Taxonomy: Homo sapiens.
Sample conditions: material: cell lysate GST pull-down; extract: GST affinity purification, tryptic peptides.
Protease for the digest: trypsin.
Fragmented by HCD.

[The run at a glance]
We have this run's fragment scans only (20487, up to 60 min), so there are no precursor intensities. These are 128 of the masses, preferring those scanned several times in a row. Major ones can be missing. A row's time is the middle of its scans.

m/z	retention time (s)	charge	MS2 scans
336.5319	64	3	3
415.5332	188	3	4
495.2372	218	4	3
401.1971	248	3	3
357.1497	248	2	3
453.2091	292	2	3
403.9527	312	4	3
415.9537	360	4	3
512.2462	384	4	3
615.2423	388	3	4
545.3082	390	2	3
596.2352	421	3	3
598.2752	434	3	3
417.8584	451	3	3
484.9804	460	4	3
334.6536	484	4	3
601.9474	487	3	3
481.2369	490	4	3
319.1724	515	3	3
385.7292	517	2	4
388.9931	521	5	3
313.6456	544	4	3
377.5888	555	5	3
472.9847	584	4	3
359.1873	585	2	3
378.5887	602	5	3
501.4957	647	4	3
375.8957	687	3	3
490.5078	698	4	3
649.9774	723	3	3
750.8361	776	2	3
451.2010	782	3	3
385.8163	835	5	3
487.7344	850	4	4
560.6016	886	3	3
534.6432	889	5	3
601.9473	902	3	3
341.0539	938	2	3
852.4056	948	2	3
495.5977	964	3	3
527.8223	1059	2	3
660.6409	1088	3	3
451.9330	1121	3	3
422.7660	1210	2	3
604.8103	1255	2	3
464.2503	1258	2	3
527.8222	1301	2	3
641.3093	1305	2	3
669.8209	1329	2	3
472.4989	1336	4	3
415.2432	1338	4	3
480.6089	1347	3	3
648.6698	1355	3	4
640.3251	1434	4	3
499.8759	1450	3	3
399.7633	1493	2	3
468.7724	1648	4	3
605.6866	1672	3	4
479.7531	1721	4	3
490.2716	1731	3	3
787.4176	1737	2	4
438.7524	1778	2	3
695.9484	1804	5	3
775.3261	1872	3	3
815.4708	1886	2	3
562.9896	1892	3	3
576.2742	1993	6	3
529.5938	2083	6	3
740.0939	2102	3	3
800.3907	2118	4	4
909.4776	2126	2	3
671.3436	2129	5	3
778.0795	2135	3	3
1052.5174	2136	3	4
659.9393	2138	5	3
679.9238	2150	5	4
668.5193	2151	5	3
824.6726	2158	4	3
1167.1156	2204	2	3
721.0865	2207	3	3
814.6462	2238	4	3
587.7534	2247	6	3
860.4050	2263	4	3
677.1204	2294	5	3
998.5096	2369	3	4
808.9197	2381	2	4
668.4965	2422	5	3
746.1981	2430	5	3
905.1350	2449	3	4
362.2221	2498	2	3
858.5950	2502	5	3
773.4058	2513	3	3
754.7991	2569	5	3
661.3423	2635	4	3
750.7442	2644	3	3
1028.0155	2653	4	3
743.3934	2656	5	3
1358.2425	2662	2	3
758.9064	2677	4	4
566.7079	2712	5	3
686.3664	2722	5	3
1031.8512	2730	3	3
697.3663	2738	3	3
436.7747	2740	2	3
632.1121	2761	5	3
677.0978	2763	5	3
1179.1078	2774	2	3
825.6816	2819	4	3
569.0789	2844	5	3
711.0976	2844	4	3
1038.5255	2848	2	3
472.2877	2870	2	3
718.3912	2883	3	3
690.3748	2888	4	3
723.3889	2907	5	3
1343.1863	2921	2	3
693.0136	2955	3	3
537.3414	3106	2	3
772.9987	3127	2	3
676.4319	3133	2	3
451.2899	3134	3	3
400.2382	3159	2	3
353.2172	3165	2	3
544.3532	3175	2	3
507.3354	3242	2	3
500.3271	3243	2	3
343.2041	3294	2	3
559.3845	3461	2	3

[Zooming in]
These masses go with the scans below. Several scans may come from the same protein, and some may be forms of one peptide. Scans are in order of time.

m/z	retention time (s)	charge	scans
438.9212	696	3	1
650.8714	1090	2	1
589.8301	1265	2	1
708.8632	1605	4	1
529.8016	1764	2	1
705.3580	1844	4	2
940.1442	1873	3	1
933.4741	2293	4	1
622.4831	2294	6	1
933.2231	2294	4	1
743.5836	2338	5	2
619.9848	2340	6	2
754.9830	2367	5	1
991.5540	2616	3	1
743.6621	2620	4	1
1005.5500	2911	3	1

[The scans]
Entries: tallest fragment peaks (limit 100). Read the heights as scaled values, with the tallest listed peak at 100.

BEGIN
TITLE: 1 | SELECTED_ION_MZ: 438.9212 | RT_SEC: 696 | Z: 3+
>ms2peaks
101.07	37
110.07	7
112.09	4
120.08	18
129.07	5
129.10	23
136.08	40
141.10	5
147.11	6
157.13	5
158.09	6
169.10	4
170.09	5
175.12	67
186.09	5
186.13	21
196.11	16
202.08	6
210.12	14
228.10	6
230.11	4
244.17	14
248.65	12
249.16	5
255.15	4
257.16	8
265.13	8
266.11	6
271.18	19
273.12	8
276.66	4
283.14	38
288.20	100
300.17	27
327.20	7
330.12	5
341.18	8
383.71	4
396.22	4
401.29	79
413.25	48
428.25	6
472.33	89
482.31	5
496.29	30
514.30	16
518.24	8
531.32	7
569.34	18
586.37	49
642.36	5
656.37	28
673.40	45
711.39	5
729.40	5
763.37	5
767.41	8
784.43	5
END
Call: (cam)-NKITQSNAILR
Probability correct: 65%
Other candidates: NK(cam)ITQSNAILR [10%]; something else [25%]
The fragments leave the site open.
Source protein: Glutathione S-transferase Mu 3 (GSTM3, P21266), if the peptide is right
Marked peaks (first sequence): 101.07 immonium Q, 112.09 immonium R-NH3, 158.09 y1-NH3, 175.12 y1, 186.09 int(NA), 202.08 int(SN), 230.11 int(TQ), 248.65 b4-H2O(2+), 271.18 y2-NH3, 273.12 int(SNA), 283.14 b2-NH3, 288.20 y2, 300.17 b2, 396.22 b3-NH3, 401.29 y3, 413.25 b3, 472.33 y4, 496.29 b4-H2O, 514.30 b4, 569.34 y5-NH3, 586.37 y5, 642.36 b5, 656.37 y6-NH3, 673.40 y6, 784.43 y7-NH3

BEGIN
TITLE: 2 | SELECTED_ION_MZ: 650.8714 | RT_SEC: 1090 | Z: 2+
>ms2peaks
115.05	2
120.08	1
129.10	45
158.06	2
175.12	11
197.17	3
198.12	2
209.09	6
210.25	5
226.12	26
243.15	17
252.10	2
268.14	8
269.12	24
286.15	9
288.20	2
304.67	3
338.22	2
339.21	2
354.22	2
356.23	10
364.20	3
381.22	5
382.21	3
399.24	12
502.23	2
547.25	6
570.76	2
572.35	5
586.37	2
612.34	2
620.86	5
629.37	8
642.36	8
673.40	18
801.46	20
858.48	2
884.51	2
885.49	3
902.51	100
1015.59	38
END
Call: (carb)-NKITQSNAILR
Probability correct: 85%
Other candidates: something else [15%]
Source protein: Glutathione S-transferase Mu 3 (GSTM3, P21266)
Marked peaks: 158.06 b1, 175.12 y1, 268.14 b2-H2O, 269.12 b2-NH3, 286.15 b2, 288.20 y2, 381.22 b3-H2O, 382.21 b3-NH3, 399.24 b3, 572.35 y10(2+), 586.37 y5, 642.36 p-NH3(2+), 673.40 y6, 801.46 y7, 884.51 y8-H2O, 885.49 y8-NH3, 902.51 y8, 1015.59 y9

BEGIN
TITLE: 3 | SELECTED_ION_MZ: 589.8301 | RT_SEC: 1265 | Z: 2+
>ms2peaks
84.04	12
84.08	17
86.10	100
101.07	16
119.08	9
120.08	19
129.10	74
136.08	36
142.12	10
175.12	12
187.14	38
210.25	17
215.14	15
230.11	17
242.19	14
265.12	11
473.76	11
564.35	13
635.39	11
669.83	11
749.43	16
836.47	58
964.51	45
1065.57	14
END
Call: ITQSNAILRY
Probability correct: 99%
Source protein: Glutathione S-transferase Mu 3 (GSTM3, P21266) (or a close relative)
Marked peaks: 84.04 immonium Q-NH3, 86.10 immonium L/I, 101.07 immonium Q, 136.08 immonium Y, 187.14 a2, 215.14 b2, 230.11 int(TQ), 473.76 y8-H2O(2+), 564.35 y4, 635.39 y5, 749.43 y6, 836.47 y7, 964.51 y8, 1065.57 y9

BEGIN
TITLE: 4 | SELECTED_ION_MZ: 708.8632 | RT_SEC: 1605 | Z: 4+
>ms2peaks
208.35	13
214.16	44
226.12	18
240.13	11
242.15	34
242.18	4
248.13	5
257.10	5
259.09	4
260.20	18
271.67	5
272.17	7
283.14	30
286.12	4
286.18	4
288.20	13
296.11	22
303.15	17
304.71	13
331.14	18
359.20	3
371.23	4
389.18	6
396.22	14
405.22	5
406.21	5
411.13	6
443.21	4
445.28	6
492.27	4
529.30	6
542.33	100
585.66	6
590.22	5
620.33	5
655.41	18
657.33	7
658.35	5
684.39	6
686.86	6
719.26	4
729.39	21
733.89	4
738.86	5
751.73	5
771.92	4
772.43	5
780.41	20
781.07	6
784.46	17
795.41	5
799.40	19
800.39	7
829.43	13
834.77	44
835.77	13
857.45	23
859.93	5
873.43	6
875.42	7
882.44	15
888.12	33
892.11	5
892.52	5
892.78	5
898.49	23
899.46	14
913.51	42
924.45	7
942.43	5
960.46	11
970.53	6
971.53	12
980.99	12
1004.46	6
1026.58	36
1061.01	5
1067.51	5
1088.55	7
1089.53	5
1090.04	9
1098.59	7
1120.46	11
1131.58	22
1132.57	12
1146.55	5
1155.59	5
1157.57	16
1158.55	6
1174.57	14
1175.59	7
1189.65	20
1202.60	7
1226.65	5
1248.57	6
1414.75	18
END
Call: (cam)-LC(cam)YSSDHEKLKPQYLEELPGQLK
Probability correct: 70%
Other candidates: LC(cam)YSSDH(cam)EKLKPQYLEELPGQLK [5%]; something else [25%]
The fragments leave the site open.
Source protein: Glutathione S-transferase Mu 3 (GSTM3, P21266), if the peptide is right
Marked peaks (first sequence): 260.20 y2, 271.67 y5(2+), 283.14 int(PGQ), 303.15 a2, 331.14 b2, 371.23 y3-NH3, 389.18 int(PQY), 396.22 int(LPGQ), 411.13 int(C(cam)YS), 445.28 y4, 542.33 y5, 655.41 y6, 771.92 y13(2+), 772.43 y13(2+) M+1, 780.41 y20(3+), 784.46 y7, 834.77 y21(3+), 888.12 y22(3+), 892.52 y15(2+), 913.51 y8, 960.46 b15(2+), 1026.58 y9, 1089.53 b17(2+), 1090.04 b17(2+) M+1, 1189.65 y10, 1414.75 y12

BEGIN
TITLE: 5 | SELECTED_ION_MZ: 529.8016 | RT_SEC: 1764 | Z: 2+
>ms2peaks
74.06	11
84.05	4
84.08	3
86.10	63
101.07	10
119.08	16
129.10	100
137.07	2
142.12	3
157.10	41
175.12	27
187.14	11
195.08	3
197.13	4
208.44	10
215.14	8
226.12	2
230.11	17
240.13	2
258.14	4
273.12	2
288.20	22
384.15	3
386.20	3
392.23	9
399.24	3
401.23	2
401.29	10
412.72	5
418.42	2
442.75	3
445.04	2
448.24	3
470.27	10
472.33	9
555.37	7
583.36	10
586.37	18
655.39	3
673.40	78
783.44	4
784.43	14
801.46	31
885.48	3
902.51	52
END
Relative to scan 2, this peptide measures about 242.14 Da lighter. Shared peaks include that scan's y1, y2, y5, y6, y7 and y8. Moved by the same mass: scan 2's b3 to 157.10 (b1 here).
Call: (carb)-ITQSNAILR
Probability correct: 85%
Other candidates: something else [15%]
Source protein: Glutathione S-transferase Mu 3 (GSTM3, P21266) (or a close relative)
Marked peaks: 74.06 immonium T, 84.05 immonium Q-NH3, 86.10 immonium L/I, 101.07 immonium Q, 129.10 a1, 157.10 b1, 175.12 y1, 230.11 int(TQ), 240.13 b2-H2O, 258.14 b2, 273.12 int(SNA), 288.20 y2, 386.20 b3, 392.23 y7-H2O(2+), 401.23 y7(2+), 401.29 y3, 442.75 y8-H2O(2+), 472.33 y4, 586.37 y5, 655.39 y6-H2O, 673.40 y6, 784.43 y7-NH3, 801.46 y7, 885.48 y8-NH3, 902.51 y8

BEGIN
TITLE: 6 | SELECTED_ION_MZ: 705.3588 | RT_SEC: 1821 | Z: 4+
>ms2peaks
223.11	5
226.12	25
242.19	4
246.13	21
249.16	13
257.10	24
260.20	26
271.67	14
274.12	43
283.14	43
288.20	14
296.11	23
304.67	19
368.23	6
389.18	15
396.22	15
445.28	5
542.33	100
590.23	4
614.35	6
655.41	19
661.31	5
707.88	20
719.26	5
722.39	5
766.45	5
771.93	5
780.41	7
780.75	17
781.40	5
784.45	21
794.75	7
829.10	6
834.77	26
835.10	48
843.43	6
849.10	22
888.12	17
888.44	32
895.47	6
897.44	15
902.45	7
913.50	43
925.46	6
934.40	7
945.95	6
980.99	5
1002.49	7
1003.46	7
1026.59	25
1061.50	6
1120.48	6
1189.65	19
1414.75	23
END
Call: LC(cam)YSSDHEK(carb)LKPQYLEELPGQLK
Probability correct: 55%
Other candidates: LC(cam)YSSDHEKLK(carb)PQYLEELPGQLK [25%]; something else [20%]
The fragments leave the site open.
Source protein: Glutathione S-transferase Mu 3 (GSTM3, P21266), if the peptide is right
Marked peaks (first sequence): 226.12 int(PQ), 242.19 y2-H2O, 246.13 a2, 260.20 y2, 271.67 y5(2+), 274.12 b2, 283.14 int(PGQ), 389.18 int(PQY), 396.22 int(LPGQ), 445.28 y4, 542.33 y5, 655.41 y6, 707.88 y12(2+), 766.45 y7-H2O, 771.93 y13(2+), 784.45 y7, 794.75 y20(3+), 849.10 y21(3+), 895.47 y8-H2O, 902.45 y22(3+), 913.50 y8, 1026.59 y9, 1189.65 y10, 1414.75 y12

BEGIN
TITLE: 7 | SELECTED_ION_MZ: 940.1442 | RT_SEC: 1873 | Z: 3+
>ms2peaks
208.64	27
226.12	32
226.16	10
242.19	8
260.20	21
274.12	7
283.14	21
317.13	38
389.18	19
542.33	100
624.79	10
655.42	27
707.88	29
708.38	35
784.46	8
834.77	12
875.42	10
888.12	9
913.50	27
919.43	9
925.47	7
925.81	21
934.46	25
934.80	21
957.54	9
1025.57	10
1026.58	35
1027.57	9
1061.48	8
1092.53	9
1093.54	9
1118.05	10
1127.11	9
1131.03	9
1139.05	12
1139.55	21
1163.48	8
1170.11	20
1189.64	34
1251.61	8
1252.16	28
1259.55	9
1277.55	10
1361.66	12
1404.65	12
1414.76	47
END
Call: (carb)-LC(cam)YSSDHEKLKPQYLEELPGQLK
Probability correct: 80%
Other candidates: something else [20%]
Source protein: Glutathione S-transferase Mu 3 (GSTM3, P21266), if the peptide is right
Marked peaks: 226.12 int(PQ), 226.16 int(KP), 242.19 y2-H2O, 260.20 y2, 283.14 int(PGQ), 317.13 b2, 389.18 int(PQY), 542.33 y5, 655.42 y6, 707.88 y12(2+), 708.38 y12(2+) M+1, 784.46 y7, 834.77 y21(3+), 913.50 y8, 934.46 p-NH3(3+), 1025.57 y17(2+), 1026.58 y9, 1139.05 b18(2+), 1139.55 b18(2+) M+1, 1163.48 b9, 1170.11 y20(2+), 1189.64 y10, 1404.65 b11, 1414.76 y12

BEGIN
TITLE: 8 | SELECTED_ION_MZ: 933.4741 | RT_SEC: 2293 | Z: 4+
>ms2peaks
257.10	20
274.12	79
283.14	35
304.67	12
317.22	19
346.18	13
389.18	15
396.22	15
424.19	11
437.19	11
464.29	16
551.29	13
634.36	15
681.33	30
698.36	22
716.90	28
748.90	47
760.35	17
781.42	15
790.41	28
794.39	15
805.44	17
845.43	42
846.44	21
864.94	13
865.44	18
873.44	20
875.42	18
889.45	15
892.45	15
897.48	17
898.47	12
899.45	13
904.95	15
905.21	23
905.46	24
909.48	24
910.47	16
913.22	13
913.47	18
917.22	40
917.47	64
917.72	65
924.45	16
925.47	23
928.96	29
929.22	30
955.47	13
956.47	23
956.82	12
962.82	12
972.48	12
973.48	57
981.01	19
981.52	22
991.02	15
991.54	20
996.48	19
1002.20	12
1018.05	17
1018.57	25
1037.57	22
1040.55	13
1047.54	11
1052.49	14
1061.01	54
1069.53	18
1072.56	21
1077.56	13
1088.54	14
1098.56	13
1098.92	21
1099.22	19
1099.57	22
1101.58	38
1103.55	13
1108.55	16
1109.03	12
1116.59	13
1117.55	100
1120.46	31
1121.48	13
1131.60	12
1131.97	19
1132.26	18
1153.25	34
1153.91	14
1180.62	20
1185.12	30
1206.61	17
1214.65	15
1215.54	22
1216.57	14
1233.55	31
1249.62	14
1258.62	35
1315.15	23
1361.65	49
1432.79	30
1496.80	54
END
Call: LC(cam)YSSDHEKLKPQYLEELPGQLKQFSM(ox)FLGK with an M+1 precursor
Probability correct: 99%
Source protein: Glutathione S-transferase Mu 3 (GSTM3, P21266)
Marked peaks: 274.12 b2, 283.14 int(PGQ), 317.22 y3, 389.18 int(PQY), 396.22 int(LPGQ), 437.19 b3, 464.29 y4, 551.29 y9(2+), 634.36 y6-CH4SO, 681.33 b11(2+), 698.36 y6, 716.90 y13-CH4SO(2+), 748.90 y13(2+), 760.35 int(PQYLEE), 781.42 y7-CH4SO, 790.41 y20(3+), 805.44 y14(2+), 845.43 y7, 864.94 y29(4+), 875.42 b14(2+), 904.95 y30(4+), 909.48 y8-CH4SO, 917.22 p-CH4SO(4+), 917.47 p-CH4SO(4+) M+1, 917.72 p-CH4SO(4+) M+2, 925.47 y16-H2O(2+), 928.96 p-NH3(4+), 929.22 p-NH3(4+) M+1, 955.47 y8-H2O, 956.47 y8-NH3, 973.48 y8, 991.02 y17(2+), 996.48 b16(2+), 1002.20 y25(3+), 1037.57 y9-CH4SO, 1040.55 y26(3+), 1052.49 b17-NH3(2+), 1061.01 b17(2+), 1072.56 y18(2+), 1098.56 y28(3+), 1101.58 y9, 1108.55 b18-H2O(2+), 1109.03 b18-NH3(2+), 1117.55 b18(2+), 1120.46 b9, 1185.12 y20(2+), 1214.65 y10, 1215.54 b10-H2O, 1233.55 b10, 1249.62 b21-H2O(2+), 1258.62 b21(2+), 1315.15 b22(2+), 1361.65 b11, 1432.79 y13-CH4SO, 1496.80 y13

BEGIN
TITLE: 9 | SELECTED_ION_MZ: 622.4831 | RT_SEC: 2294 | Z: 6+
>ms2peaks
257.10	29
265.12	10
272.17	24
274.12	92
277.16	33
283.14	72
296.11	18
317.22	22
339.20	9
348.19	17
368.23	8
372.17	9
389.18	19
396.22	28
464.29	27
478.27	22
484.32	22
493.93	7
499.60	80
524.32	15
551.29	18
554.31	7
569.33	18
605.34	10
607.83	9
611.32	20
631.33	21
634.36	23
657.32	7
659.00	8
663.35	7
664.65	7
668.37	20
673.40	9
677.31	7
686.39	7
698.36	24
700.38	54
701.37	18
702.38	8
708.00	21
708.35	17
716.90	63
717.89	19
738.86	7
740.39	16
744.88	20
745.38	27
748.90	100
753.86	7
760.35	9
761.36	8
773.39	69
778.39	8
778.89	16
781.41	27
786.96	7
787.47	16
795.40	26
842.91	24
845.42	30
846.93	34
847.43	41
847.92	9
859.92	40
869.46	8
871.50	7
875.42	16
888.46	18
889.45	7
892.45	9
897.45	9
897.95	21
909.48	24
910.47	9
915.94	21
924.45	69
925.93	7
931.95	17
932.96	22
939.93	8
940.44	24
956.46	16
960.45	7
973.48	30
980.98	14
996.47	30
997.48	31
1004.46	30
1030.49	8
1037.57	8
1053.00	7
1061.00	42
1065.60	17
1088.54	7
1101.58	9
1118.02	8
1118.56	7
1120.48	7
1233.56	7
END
Call: LC(cam)YSSDHEKLKPQYLEELPGQLKQFSM(ox)FLGK
Probability correct: 99%
Source protein: Glutathione S-transferase Mu 3 (GSTM3, P21266)
Marked peaks: 274.12 b2, 283.14 int(PGQ), 317.22 y3, 389.18 int(PQY), 396.22 int(LPGQ), 464.29 y4, 499.60 y13(3+), 524.32 int(PGQLK), 551.29 y9(2+), 607.83 y10(2+), 611.32 y5, 634.36 y6-CH4SO, 663.35 y11-NH3(2+), 664.65 b16(3+), 668.37 y12-CH4SO(2+), 698.36 y6, 700.38 y12(2+), 716.90 y13-CH4SO(2+), 740.39 y13-NH3(2+), 748.90 y13(2+), 845.42 y7, 875.42 b14(2+), 931.95 b15(2+), 956.46 y8-NH3, 973.48 y8, 996.47 b16(2+), 1061.00 b17(2+), 1101.58 y9, 1120.48 b9, 1233.56 b10

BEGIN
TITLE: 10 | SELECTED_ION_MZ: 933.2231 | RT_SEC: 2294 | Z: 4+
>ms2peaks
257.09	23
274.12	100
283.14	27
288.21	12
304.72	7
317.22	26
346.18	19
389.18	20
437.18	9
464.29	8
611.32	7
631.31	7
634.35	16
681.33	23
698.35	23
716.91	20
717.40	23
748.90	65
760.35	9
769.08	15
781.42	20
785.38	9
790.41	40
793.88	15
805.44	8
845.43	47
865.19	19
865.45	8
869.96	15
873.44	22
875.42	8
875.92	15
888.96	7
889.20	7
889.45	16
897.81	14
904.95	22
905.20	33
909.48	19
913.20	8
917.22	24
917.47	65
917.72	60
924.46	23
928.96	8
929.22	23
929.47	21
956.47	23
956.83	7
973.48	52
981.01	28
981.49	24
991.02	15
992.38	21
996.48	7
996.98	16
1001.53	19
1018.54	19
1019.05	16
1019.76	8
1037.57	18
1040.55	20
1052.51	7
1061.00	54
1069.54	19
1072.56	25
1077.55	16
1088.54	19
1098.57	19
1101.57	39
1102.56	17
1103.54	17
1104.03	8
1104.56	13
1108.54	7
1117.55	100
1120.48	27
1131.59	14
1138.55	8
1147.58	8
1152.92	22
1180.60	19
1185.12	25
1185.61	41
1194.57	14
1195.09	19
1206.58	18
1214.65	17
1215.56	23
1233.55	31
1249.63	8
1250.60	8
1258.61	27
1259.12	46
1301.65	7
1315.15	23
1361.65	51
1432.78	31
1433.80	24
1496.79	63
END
Same neutral mass as scan 9, at another charge and at about the same time. Shared peaks include scan 9's y3, y4, y5, y6, y7, y8, y9 and y13(2+).
Call: LC(cam)YSSDHEKLKPQYLEELPGQLKQFSM(ox)FLGK
Probability correct: 99%
Source protein: Glutathione S-transferase Mu 3 (GSTM3, P21266)
Marked peaks: 274.12 b2, 283.14 int(PGQ), 317.22 y3, 389.18 int(PQY), 437.18 b3, 464.29 y4, 611.32 y5, 634.35 y6-CH4SO, 681.33 b11(2+), 698.35 y6, 716.91 y13-CH4SO(2+), 748.90 y13(2+), 785.38 b13-NH3(2+), 790.41 y20(3+), 793.88 b13(2+), 805.44 y14(2+), 845.43 y7, 869.96 y15(2+), 875.42 b14(2+), 875.92 b14(2+) M+1, 904.95 y30(4+), 905.20 y30(4+) M+1, 917.22 p-CH4SO(4+), 917.47 p-CH4SO(4+) M+1, 917.72 p-CH4SO(4+) M+2, 928.96 p-NH3(4+), 929.22 p-NH3(4+) M+1, 929.47 p-NH3(4+) M+2, 956.47 y8-NH3, 973.48 y8, 991.02 y17(2+), 992.38 b8, 996.48 b16(2+), 996.98 b16(2+) M+1, 1037.57 y9-CH4SO, 1040.55 y26(3+), 1061.00 b17(2+), 1069.54 y27(3+), 1072.56 y18(2+), 1098.57 y28(3+), 1101.57 y9, 1108.54 b18-H2O(2+), 1117.55 b18(2+), 1120.48 b9, 1138.55 b28(3+), 1152.92 y29(3+), 1185.12 y20(2+), 1194.57 b20(2+), 1214.65 y10, 1215.56 b10-H2O, 1233.55 b10, 1258.61 b21(2+), 1259.12 b21(2+) M+1, 1315.15 b22(2+), 1361.65 b11, 1496.79 y13

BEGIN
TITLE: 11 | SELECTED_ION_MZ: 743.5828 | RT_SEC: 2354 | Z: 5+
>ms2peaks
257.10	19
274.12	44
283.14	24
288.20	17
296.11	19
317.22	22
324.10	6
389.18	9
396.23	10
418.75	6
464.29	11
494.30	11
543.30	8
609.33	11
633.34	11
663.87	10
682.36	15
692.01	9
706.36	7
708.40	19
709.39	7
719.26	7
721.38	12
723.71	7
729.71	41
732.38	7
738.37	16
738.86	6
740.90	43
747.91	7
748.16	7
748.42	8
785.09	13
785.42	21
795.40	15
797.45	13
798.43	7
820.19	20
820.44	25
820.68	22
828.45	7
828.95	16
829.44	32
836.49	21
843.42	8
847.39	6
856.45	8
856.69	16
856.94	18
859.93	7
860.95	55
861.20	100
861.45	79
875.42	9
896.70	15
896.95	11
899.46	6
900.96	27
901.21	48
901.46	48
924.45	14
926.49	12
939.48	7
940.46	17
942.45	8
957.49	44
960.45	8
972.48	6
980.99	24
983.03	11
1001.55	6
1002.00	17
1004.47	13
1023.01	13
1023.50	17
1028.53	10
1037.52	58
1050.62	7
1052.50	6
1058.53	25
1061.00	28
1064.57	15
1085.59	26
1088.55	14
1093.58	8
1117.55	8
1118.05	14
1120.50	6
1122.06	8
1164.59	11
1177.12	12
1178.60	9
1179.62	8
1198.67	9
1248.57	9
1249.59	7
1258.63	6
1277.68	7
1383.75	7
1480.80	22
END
Compared with scan 9, the neutral mass is about 15.98 Da lighter. Shared peaks include that scan's b2, b14(2+), b17(2+), y3 and y4. Shifted by that mass, divided by the ion's charge: that scan's y7 to 829.44, y8 to 957.49, y9 to 1085.59, y9(2+) to 543.30, y13(2+) to 740.90.
Call: LC(cam)YSSDHEKLKPQYLEELPGQLKQFSMFLGK
Probability correct: 99%
Source protein: Glutathione S-transferase Mu 3 (GSTM3, P21266)
Marked peaks: 274.12 b2, 283.14 int(PGQ), 317.22 y3, 389.18 int(PQY), 396.23 int(LPGQ), 464.29 y4, 543.30 y9(2+), 663.87 y11(2+), 682.36 y6, 732.38 y13-NH3(2+), 740.90 y13(2+), 785.09 y20(3+), 785.42 y20(3+) M+1, 797.45 y14(2+), 829.44 y7, 875.42 b14(2+), 926.49 y16(2+), 939.48 y8-H2O, 940.46 y8-NH3, 957.49 y8, 983.03 y17(2+), 1052.50 b17-NH3(2+), 1061.00 b17(2+), 1064.57 y18(2+), 1085.59 y9, 1117.55 b18(2+), 1118.05 b18(2+) M+1, 1177.12 y20(2+), 1198.67 y10, 1249.59 b21-H2O(2+), 1258.63 b21(2+), 1383.75 y12, 1480.80 y13

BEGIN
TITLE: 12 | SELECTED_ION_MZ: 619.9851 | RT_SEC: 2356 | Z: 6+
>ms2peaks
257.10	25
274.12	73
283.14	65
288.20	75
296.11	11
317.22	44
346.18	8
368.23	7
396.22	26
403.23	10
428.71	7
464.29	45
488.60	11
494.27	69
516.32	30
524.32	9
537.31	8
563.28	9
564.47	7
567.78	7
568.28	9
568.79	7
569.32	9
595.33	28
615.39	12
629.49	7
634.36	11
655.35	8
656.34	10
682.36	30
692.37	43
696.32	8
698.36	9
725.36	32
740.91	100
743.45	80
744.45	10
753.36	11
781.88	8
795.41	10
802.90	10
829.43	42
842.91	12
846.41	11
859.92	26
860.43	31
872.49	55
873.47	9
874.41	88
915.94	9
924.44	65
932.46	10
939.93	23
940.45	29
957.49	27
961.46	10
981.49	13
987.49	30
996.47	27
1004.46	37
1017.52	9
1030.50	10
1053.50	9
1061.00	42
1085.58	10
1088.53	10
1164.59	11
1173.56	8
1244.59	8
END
Call: LC(cam)YSSDHEKLKPQYLEELPGQLKQFSMFLGK with an M+1 precursor
Probability correct: 90%
Source protein: Glutathione S-transferase Mu 3 (GSTM3, P21266)
Marked peaks: 274.12 b2, 283.14 int(PGQ), 317.22 y3, 396.22 int(LPGQ), 464.29 y4, 494.27 y13(3+), 595.33 y5, 655.35 y11-NH3(2+), 682.36 y6, 692.37 y12(2+), 740.91 y13(2+), 829.43 y7, 957.49 y8, 996.47 b16(2+), 1061.00 b17(2+), 1085.58 y9

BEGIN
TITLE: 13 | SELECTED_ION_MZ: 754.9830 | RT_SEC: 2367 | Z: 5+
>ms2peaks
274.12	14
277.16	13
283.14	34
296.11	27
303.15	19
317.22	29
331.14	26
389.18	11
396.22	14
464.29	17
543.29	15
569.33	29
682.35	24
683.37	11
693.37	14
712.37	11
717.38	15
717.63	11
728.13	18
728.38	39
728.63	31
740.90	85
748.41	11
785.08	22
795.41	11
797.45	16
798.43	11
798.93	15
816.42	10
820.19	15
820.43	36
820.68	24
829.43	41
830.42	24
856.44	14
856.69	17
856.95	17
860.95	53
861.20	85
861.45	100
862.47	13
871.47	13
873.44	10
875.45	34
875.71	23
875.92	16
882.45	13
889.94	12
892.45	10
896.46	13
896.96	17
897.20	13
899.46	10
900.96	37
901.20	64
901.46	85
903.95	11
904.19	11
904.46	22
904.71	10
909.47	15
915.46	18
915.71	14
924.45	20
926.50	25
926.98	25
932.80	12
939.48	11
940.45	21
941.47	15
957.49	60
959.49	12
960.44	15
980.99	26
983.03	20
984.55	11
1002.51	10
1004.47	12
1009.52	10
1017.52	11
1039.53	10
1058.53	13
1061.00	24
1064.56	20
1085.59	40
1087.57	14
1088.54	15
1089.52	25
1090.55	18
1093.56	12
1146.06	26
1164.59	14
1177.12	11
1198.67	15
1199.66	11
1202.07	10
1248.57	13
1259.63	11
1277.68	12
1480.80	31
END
Call: LC(cam)YSSDHEK(cam)LKPQYLEELPGQLKQFSMFLGK
Probability correct: 10%
Other candidates: LC(cam)YSSDHEKLK(cam)PQYLEELPGQLKQFSMFLGK [10%]; LC(cam)YSSDH(cam)EKLKPQYLEELPGQLKQFSMFLGK [5%]; something else [75%]
The fragments leave the site open.
Source protein: Glutathione S-transferase Mu 3 (GSTM3, P21266), if the peptide is right
Marked peaks (first sequence): 274.12 b2, 283.14 int(PGQ), 317.22 y3, 389.18 int(PQY), 396.22 int(LPGQ), 464.29 y4, 543.29 y9(2+), 682.35 y6, 683.37 y12-H2O(2+), 740.90 y13(2+), 785.08 y20(3+), 797.45 y14(2+), 829.43 y7, 926.50 y16(2+), 939.48 y8-H2O, 940.45 y8-NH3, 957.49 y8, 983.03 y17(2+), 1064.56 y18(2+), 1085.59 y9, 1089.52 b17(2+), 1146.06 b18(2+), 1177.12 y20(2+), 1198.67 y10, 1480.80 y13

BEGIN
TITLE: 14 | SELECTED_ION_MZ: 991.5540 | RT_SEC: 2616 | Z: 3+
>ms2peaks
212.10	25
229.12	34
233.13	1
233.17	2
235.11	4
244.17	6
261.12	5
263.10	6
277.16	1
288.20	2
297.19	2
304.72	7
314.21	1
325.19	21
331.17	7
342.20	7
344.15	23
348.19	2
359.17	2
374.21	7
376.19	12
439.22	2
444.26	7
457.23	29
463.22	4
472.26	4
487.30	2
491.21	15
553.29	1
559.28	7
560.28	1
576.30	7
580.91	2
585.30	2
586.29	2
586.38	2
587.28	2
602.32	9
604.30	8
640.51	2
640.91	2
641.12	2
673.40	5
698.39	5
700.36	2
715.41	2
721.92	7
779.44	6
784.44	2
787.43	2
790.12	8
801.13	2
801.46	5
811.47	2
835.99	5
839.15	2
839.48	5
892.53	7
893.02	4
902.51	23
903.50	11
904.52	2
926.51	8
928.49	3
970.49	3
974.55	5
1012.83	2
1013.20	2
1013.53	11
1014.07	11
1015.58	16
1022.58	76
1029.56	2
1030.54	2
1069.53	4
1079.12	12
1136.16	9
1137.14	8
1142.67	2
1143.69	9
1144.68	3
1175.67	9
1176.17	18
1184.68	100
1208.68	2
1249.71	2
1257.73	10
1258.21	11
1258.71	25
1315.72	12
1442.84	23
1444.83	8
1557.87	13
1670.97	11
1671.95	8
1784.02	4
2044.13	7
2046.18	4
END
Call: LDLDFPNLPYLLDGKNKITQSNAILR with an M+1 precursor
Probability correct: 90%
Source protein: Glutathione S-transferase Mu 3 (GSTM3, P21266)
Marked peaks: 212.10 int(PN), 229.12 b2, 233.13 int(PY-CO), 235.11 int(DF-CO), 261.12 int(PY), 263.10 int(DF), 288.20 y2, 314.21 a3, 325.19 int(PNL), 342.20 b3, 344.15 int(DLD), 359.17 int(FPN), 374.21 int(LPY), 376.19 int(LDF), 439.22 b4-H2O, 457.23 b4, 472.26 int(FPNL), 487.30 int(LPYL), 491.21 int(DLDF), 576.30 a5, 586.29 b5-H2O, 602.32 int(PYLLD), 604.30 b5, 673.40 y6, 698.39 int(PNLPYL), 721.92 y13(2+), 779.44 y14(2+), 784.44 y7-NH3, 801.46 y7, 835.99 y15(2+), 892.53 y16(2+), 902.51 y8, 928.49 b8, 1014.07 y18-NH3(2+), 1015.58 y9, 1022.58 y18(2+), 1079.12 y19(2+), 1136.16 y20(2+), 1143.69 y10, 1175.67 y21-H2O(2+), 1176.17 y21-NH3(2+), 1184.68 y21(2+), 1249.71 y22-NH3(2+), 1257.73 y11, 1258.21 y22(2+), 1258.71 y22(2+) M+1, 1315.72 y23(2+), 1442.84 y13, 1557.87 y14, 1670.97 y15, 1784.02 y16

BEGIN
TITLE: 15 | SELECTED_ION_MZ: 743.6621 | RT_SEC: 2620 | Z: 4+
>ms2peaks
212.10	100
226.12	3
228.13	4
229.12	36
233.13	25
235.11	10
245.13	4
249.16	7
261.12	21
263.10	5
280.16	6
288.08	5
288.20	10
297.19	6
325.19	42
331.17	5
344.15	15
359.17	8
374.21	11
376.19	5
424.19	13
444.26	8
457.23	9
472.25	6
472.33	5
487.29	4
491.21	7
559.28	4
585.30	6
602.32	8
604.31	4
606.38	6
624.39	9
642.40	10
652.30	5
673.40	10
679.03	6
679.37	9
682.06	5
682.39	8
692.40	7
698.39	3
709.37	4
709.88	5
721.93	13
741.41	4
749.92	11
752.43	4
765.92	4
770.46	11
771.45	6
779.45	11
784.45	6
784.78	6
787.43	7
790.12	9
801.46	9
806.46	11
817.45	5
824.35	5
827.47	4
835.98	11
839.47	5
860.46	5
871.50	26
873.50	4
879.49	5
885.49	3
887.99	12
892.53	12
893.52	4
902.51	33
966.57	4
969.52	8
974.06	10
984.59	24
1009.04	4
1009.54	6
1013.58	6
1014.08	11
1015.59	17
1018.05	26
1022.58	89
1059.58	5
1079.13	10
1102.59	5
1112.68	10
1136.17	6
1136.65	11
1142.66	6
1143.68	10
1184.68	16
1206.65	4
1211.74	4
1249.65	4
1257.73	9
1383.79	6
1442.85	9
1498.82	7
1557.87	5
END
Compared with scan 2, the neutral mass is about 1670.89 Da heavier. The peaks in common include scan 2's y2, y6, y7, y8 and y9.
Call: LDLDFPNLPYLLDGKNKITQSNAILR
Probability correct: 99%
Source protein: Glutathione S-transferase Mu 3 (GSTM3, P21266)
Marked peaks: 229.12 b2, 288.20 y2, 325.19 int(PNL), 344.15 int(DLD), 359.17 int(FPN), 374.21 int(LPY), 376.19 int(LDF), 457.23 b4, 472.25 int(FPNL), 472.33 y4, 491.21 int(DLDF), 585.30 int(PNLPY), 602.32 int(PYLLD), 604.31 b5, 673.40 y6, 682.06 y18(3+), 682.39 y18(3+) M+1, 698.39 int(PNLPYL), 721.93 y13(2+), 779.45 y14(2+), 790.12 y21(3+), 801.46 y7, 827.47 y15-NH3(2+), 835.98 y15(2+), 885.49 y8-NH3, 892.53 y16(2+), 902.51 y8, 974.06 y17(2+), 1013.58 y18-H2O(2+), 1014.08 y18-NH3(2+), 1015.59 y9, 1022.58 y18(2+), 1079.13 y19(2+), 1143.68 y10, 1184.68 y21(2+), 1257.73 y11, 1442.85 y13, 1557.87 y14

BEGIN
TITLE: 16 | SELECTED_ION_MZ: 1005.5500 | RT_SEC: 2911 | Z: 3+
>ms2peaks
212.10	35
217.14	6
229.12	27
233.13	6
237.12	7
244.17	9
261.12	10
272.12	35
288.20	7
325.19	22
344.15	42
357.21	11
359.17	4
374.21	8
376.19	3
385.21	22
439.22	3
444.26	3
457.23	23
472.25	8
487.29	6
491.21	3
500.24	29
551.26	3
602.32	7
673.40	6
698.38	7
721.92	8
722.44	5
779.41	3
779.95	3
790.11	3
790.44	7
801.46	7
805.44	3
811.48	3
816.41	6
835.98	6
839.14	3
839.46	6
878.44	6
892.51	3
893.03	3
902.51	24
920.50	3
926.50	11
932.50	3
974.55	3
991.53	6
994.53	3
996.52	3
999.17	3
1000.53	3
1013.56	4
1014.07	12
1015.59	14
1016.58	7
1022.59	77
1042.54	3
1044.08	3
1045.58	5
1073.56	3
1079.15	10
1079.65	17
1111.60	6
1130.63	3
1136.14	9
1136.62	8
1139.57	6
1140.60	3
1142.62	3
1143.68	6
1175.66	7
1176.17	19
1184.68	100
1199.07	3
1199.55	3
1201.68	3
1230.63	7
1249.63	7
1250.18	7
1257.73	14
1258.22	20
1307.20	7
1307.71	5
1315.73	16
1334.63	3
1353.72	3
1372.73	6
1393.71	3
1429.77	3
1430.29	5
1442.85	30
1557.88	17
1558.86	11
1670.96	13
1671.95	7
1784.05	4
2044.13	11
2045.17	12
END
Against scan 15, the neutral mass is about 43.01 Da heavier. Shared peaks include scan 15's y11, y13, y13(2+), y14, y15(2+), y16(2+), y18(2+) and y21(2+). Shifted by that mass: scan 15's b2 to 272.12, b4 to 500.24.
Call: (carb)-LDLDFPNLPYLLDGKNKITQSNAILR
Probability correct: 85%
Other candidates: something else [15%]
Source protein: Glutathione S-transferase Mu 3 (GSTM3, P21266)
Marked peaks: 212.10 int(PN), 229.12 int(DL), 233.13 int(PY-CO), 261.12 int(PY), 272.12 b2, 288.20 y2, 325.19 int(PNL), 344.15 int(DLD), 357.21 a3, 359.17 int(FPN), 374.21 int(LPY), 376.19 int(LDF), 385.21 b3, 472.25 int(FPNL), 487.29 int(LPYL), 491.21 int(DLDF), 500.24 b4, 602.32 int(PYLLD), 673.40 y6, 721.92 y13(2+), 801.46 y7, 835.98 y15(2+), 892.51 y16(2+), 902.51 y8, 991.53 b17-H2O(2+), 1000.53 b17(2+), 1013.56 y18-H2O(2+), 1014.07 y18-NH3(2+), 1015.59 y9, 1022.59 y18(2+), 1136.14 y20(2+), 1143.68 y10, 1175.66 y21-H2O(2+), 1176.17 y21-NH3(2+), 1184.68 y21(2+), 1257.73 y11, 1258.22 y22(2+), 1307.20 y23-NH3(2+), 1315.73 y23(2+), 1429.77 y25(2+), 1442.85 y13, 1557.88 y14, 1670.96 y15, 1784.05 y16, 2044.13 y18

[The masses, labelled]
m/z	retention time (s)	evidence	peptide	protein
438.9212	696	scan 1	(cam)-NKITQSNAILR (uncertain)	GSTM3, if the peptide is right
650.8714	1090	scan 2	(carb)-NKITQSNAILR	GSTM3
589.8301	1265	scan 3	ITQSNAILRY	GSTM3 (or a close relative)
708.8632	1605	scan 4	(cam)-LC(cam)YSSDHEKLKPQYLEELPGQLK (uncertain)	GSTM3, if the peptide is right
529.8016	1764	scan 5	(carb)-ITQSNAILR	GSTM3 (or a close relative)
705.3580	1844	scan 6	LC(cam)YSSDHEK(carb)LKPQYLEELPGQLK (uncertain)	GSTM3, if the peptide is right
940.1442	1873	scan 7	(carb)-LC(cam)YSSDHEKLKPQYLEELPGQLK (uncertain)	GSTM3, if the peptide is right
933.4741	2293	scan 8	LC(cam)YSSDHEKLKPQYLEELPGQLKQFSM(ox)FLGK with an M+1 precursor	GSTM3
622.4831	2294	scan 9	LC(cam)YSSDHEKLKPQYLEELPGQLKQFSM(ox)FLGK	GSTM3
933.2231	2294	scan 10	LC(cam)YSSDHEKLKPQYLEELPGQLKQFSM(ox)FLGK	GSTM3
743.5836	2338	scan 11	LC(cam)YSSDHEKLKPQYLEELPGQLKQFSMFLGK	GSTM3
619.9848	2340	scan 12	LC(cam)YSSDHEKLKPQYLEELPGQLKQFSMFLGK with an M+1 precursor	GSTM3
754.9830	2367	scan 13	LC(cam)YSSDHEK(cam)LKPQYLEELPGQLKQFSMFLGK (only a guess)	GSTM3, if the peptide is right
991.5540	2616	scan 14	LDLDFPNLPYLLDGKNKITQSNAILR with an M+1 precursor	GSTM3
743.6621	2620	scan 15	LDLDFPNLPYLLDGKNKITQSNAILR	GSTM3
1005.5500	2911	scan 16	(carb)-LDLDFPNLPYLLDGKNKITQSNAILR	GSTM3

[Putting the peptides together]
- Scans 2, 3, 5, 8, 9, 10, 11, 12, 14, 15 and 16: 5 peptides of Glutathione S-transferase Mu 3 (GSTM3, P21266). These scans cover residues 57-83 and 118-148 of its 225 residues. 2 of the peptides could also come from a close relative. Scans 1, 4, 6, 7 and 13 may belong here too.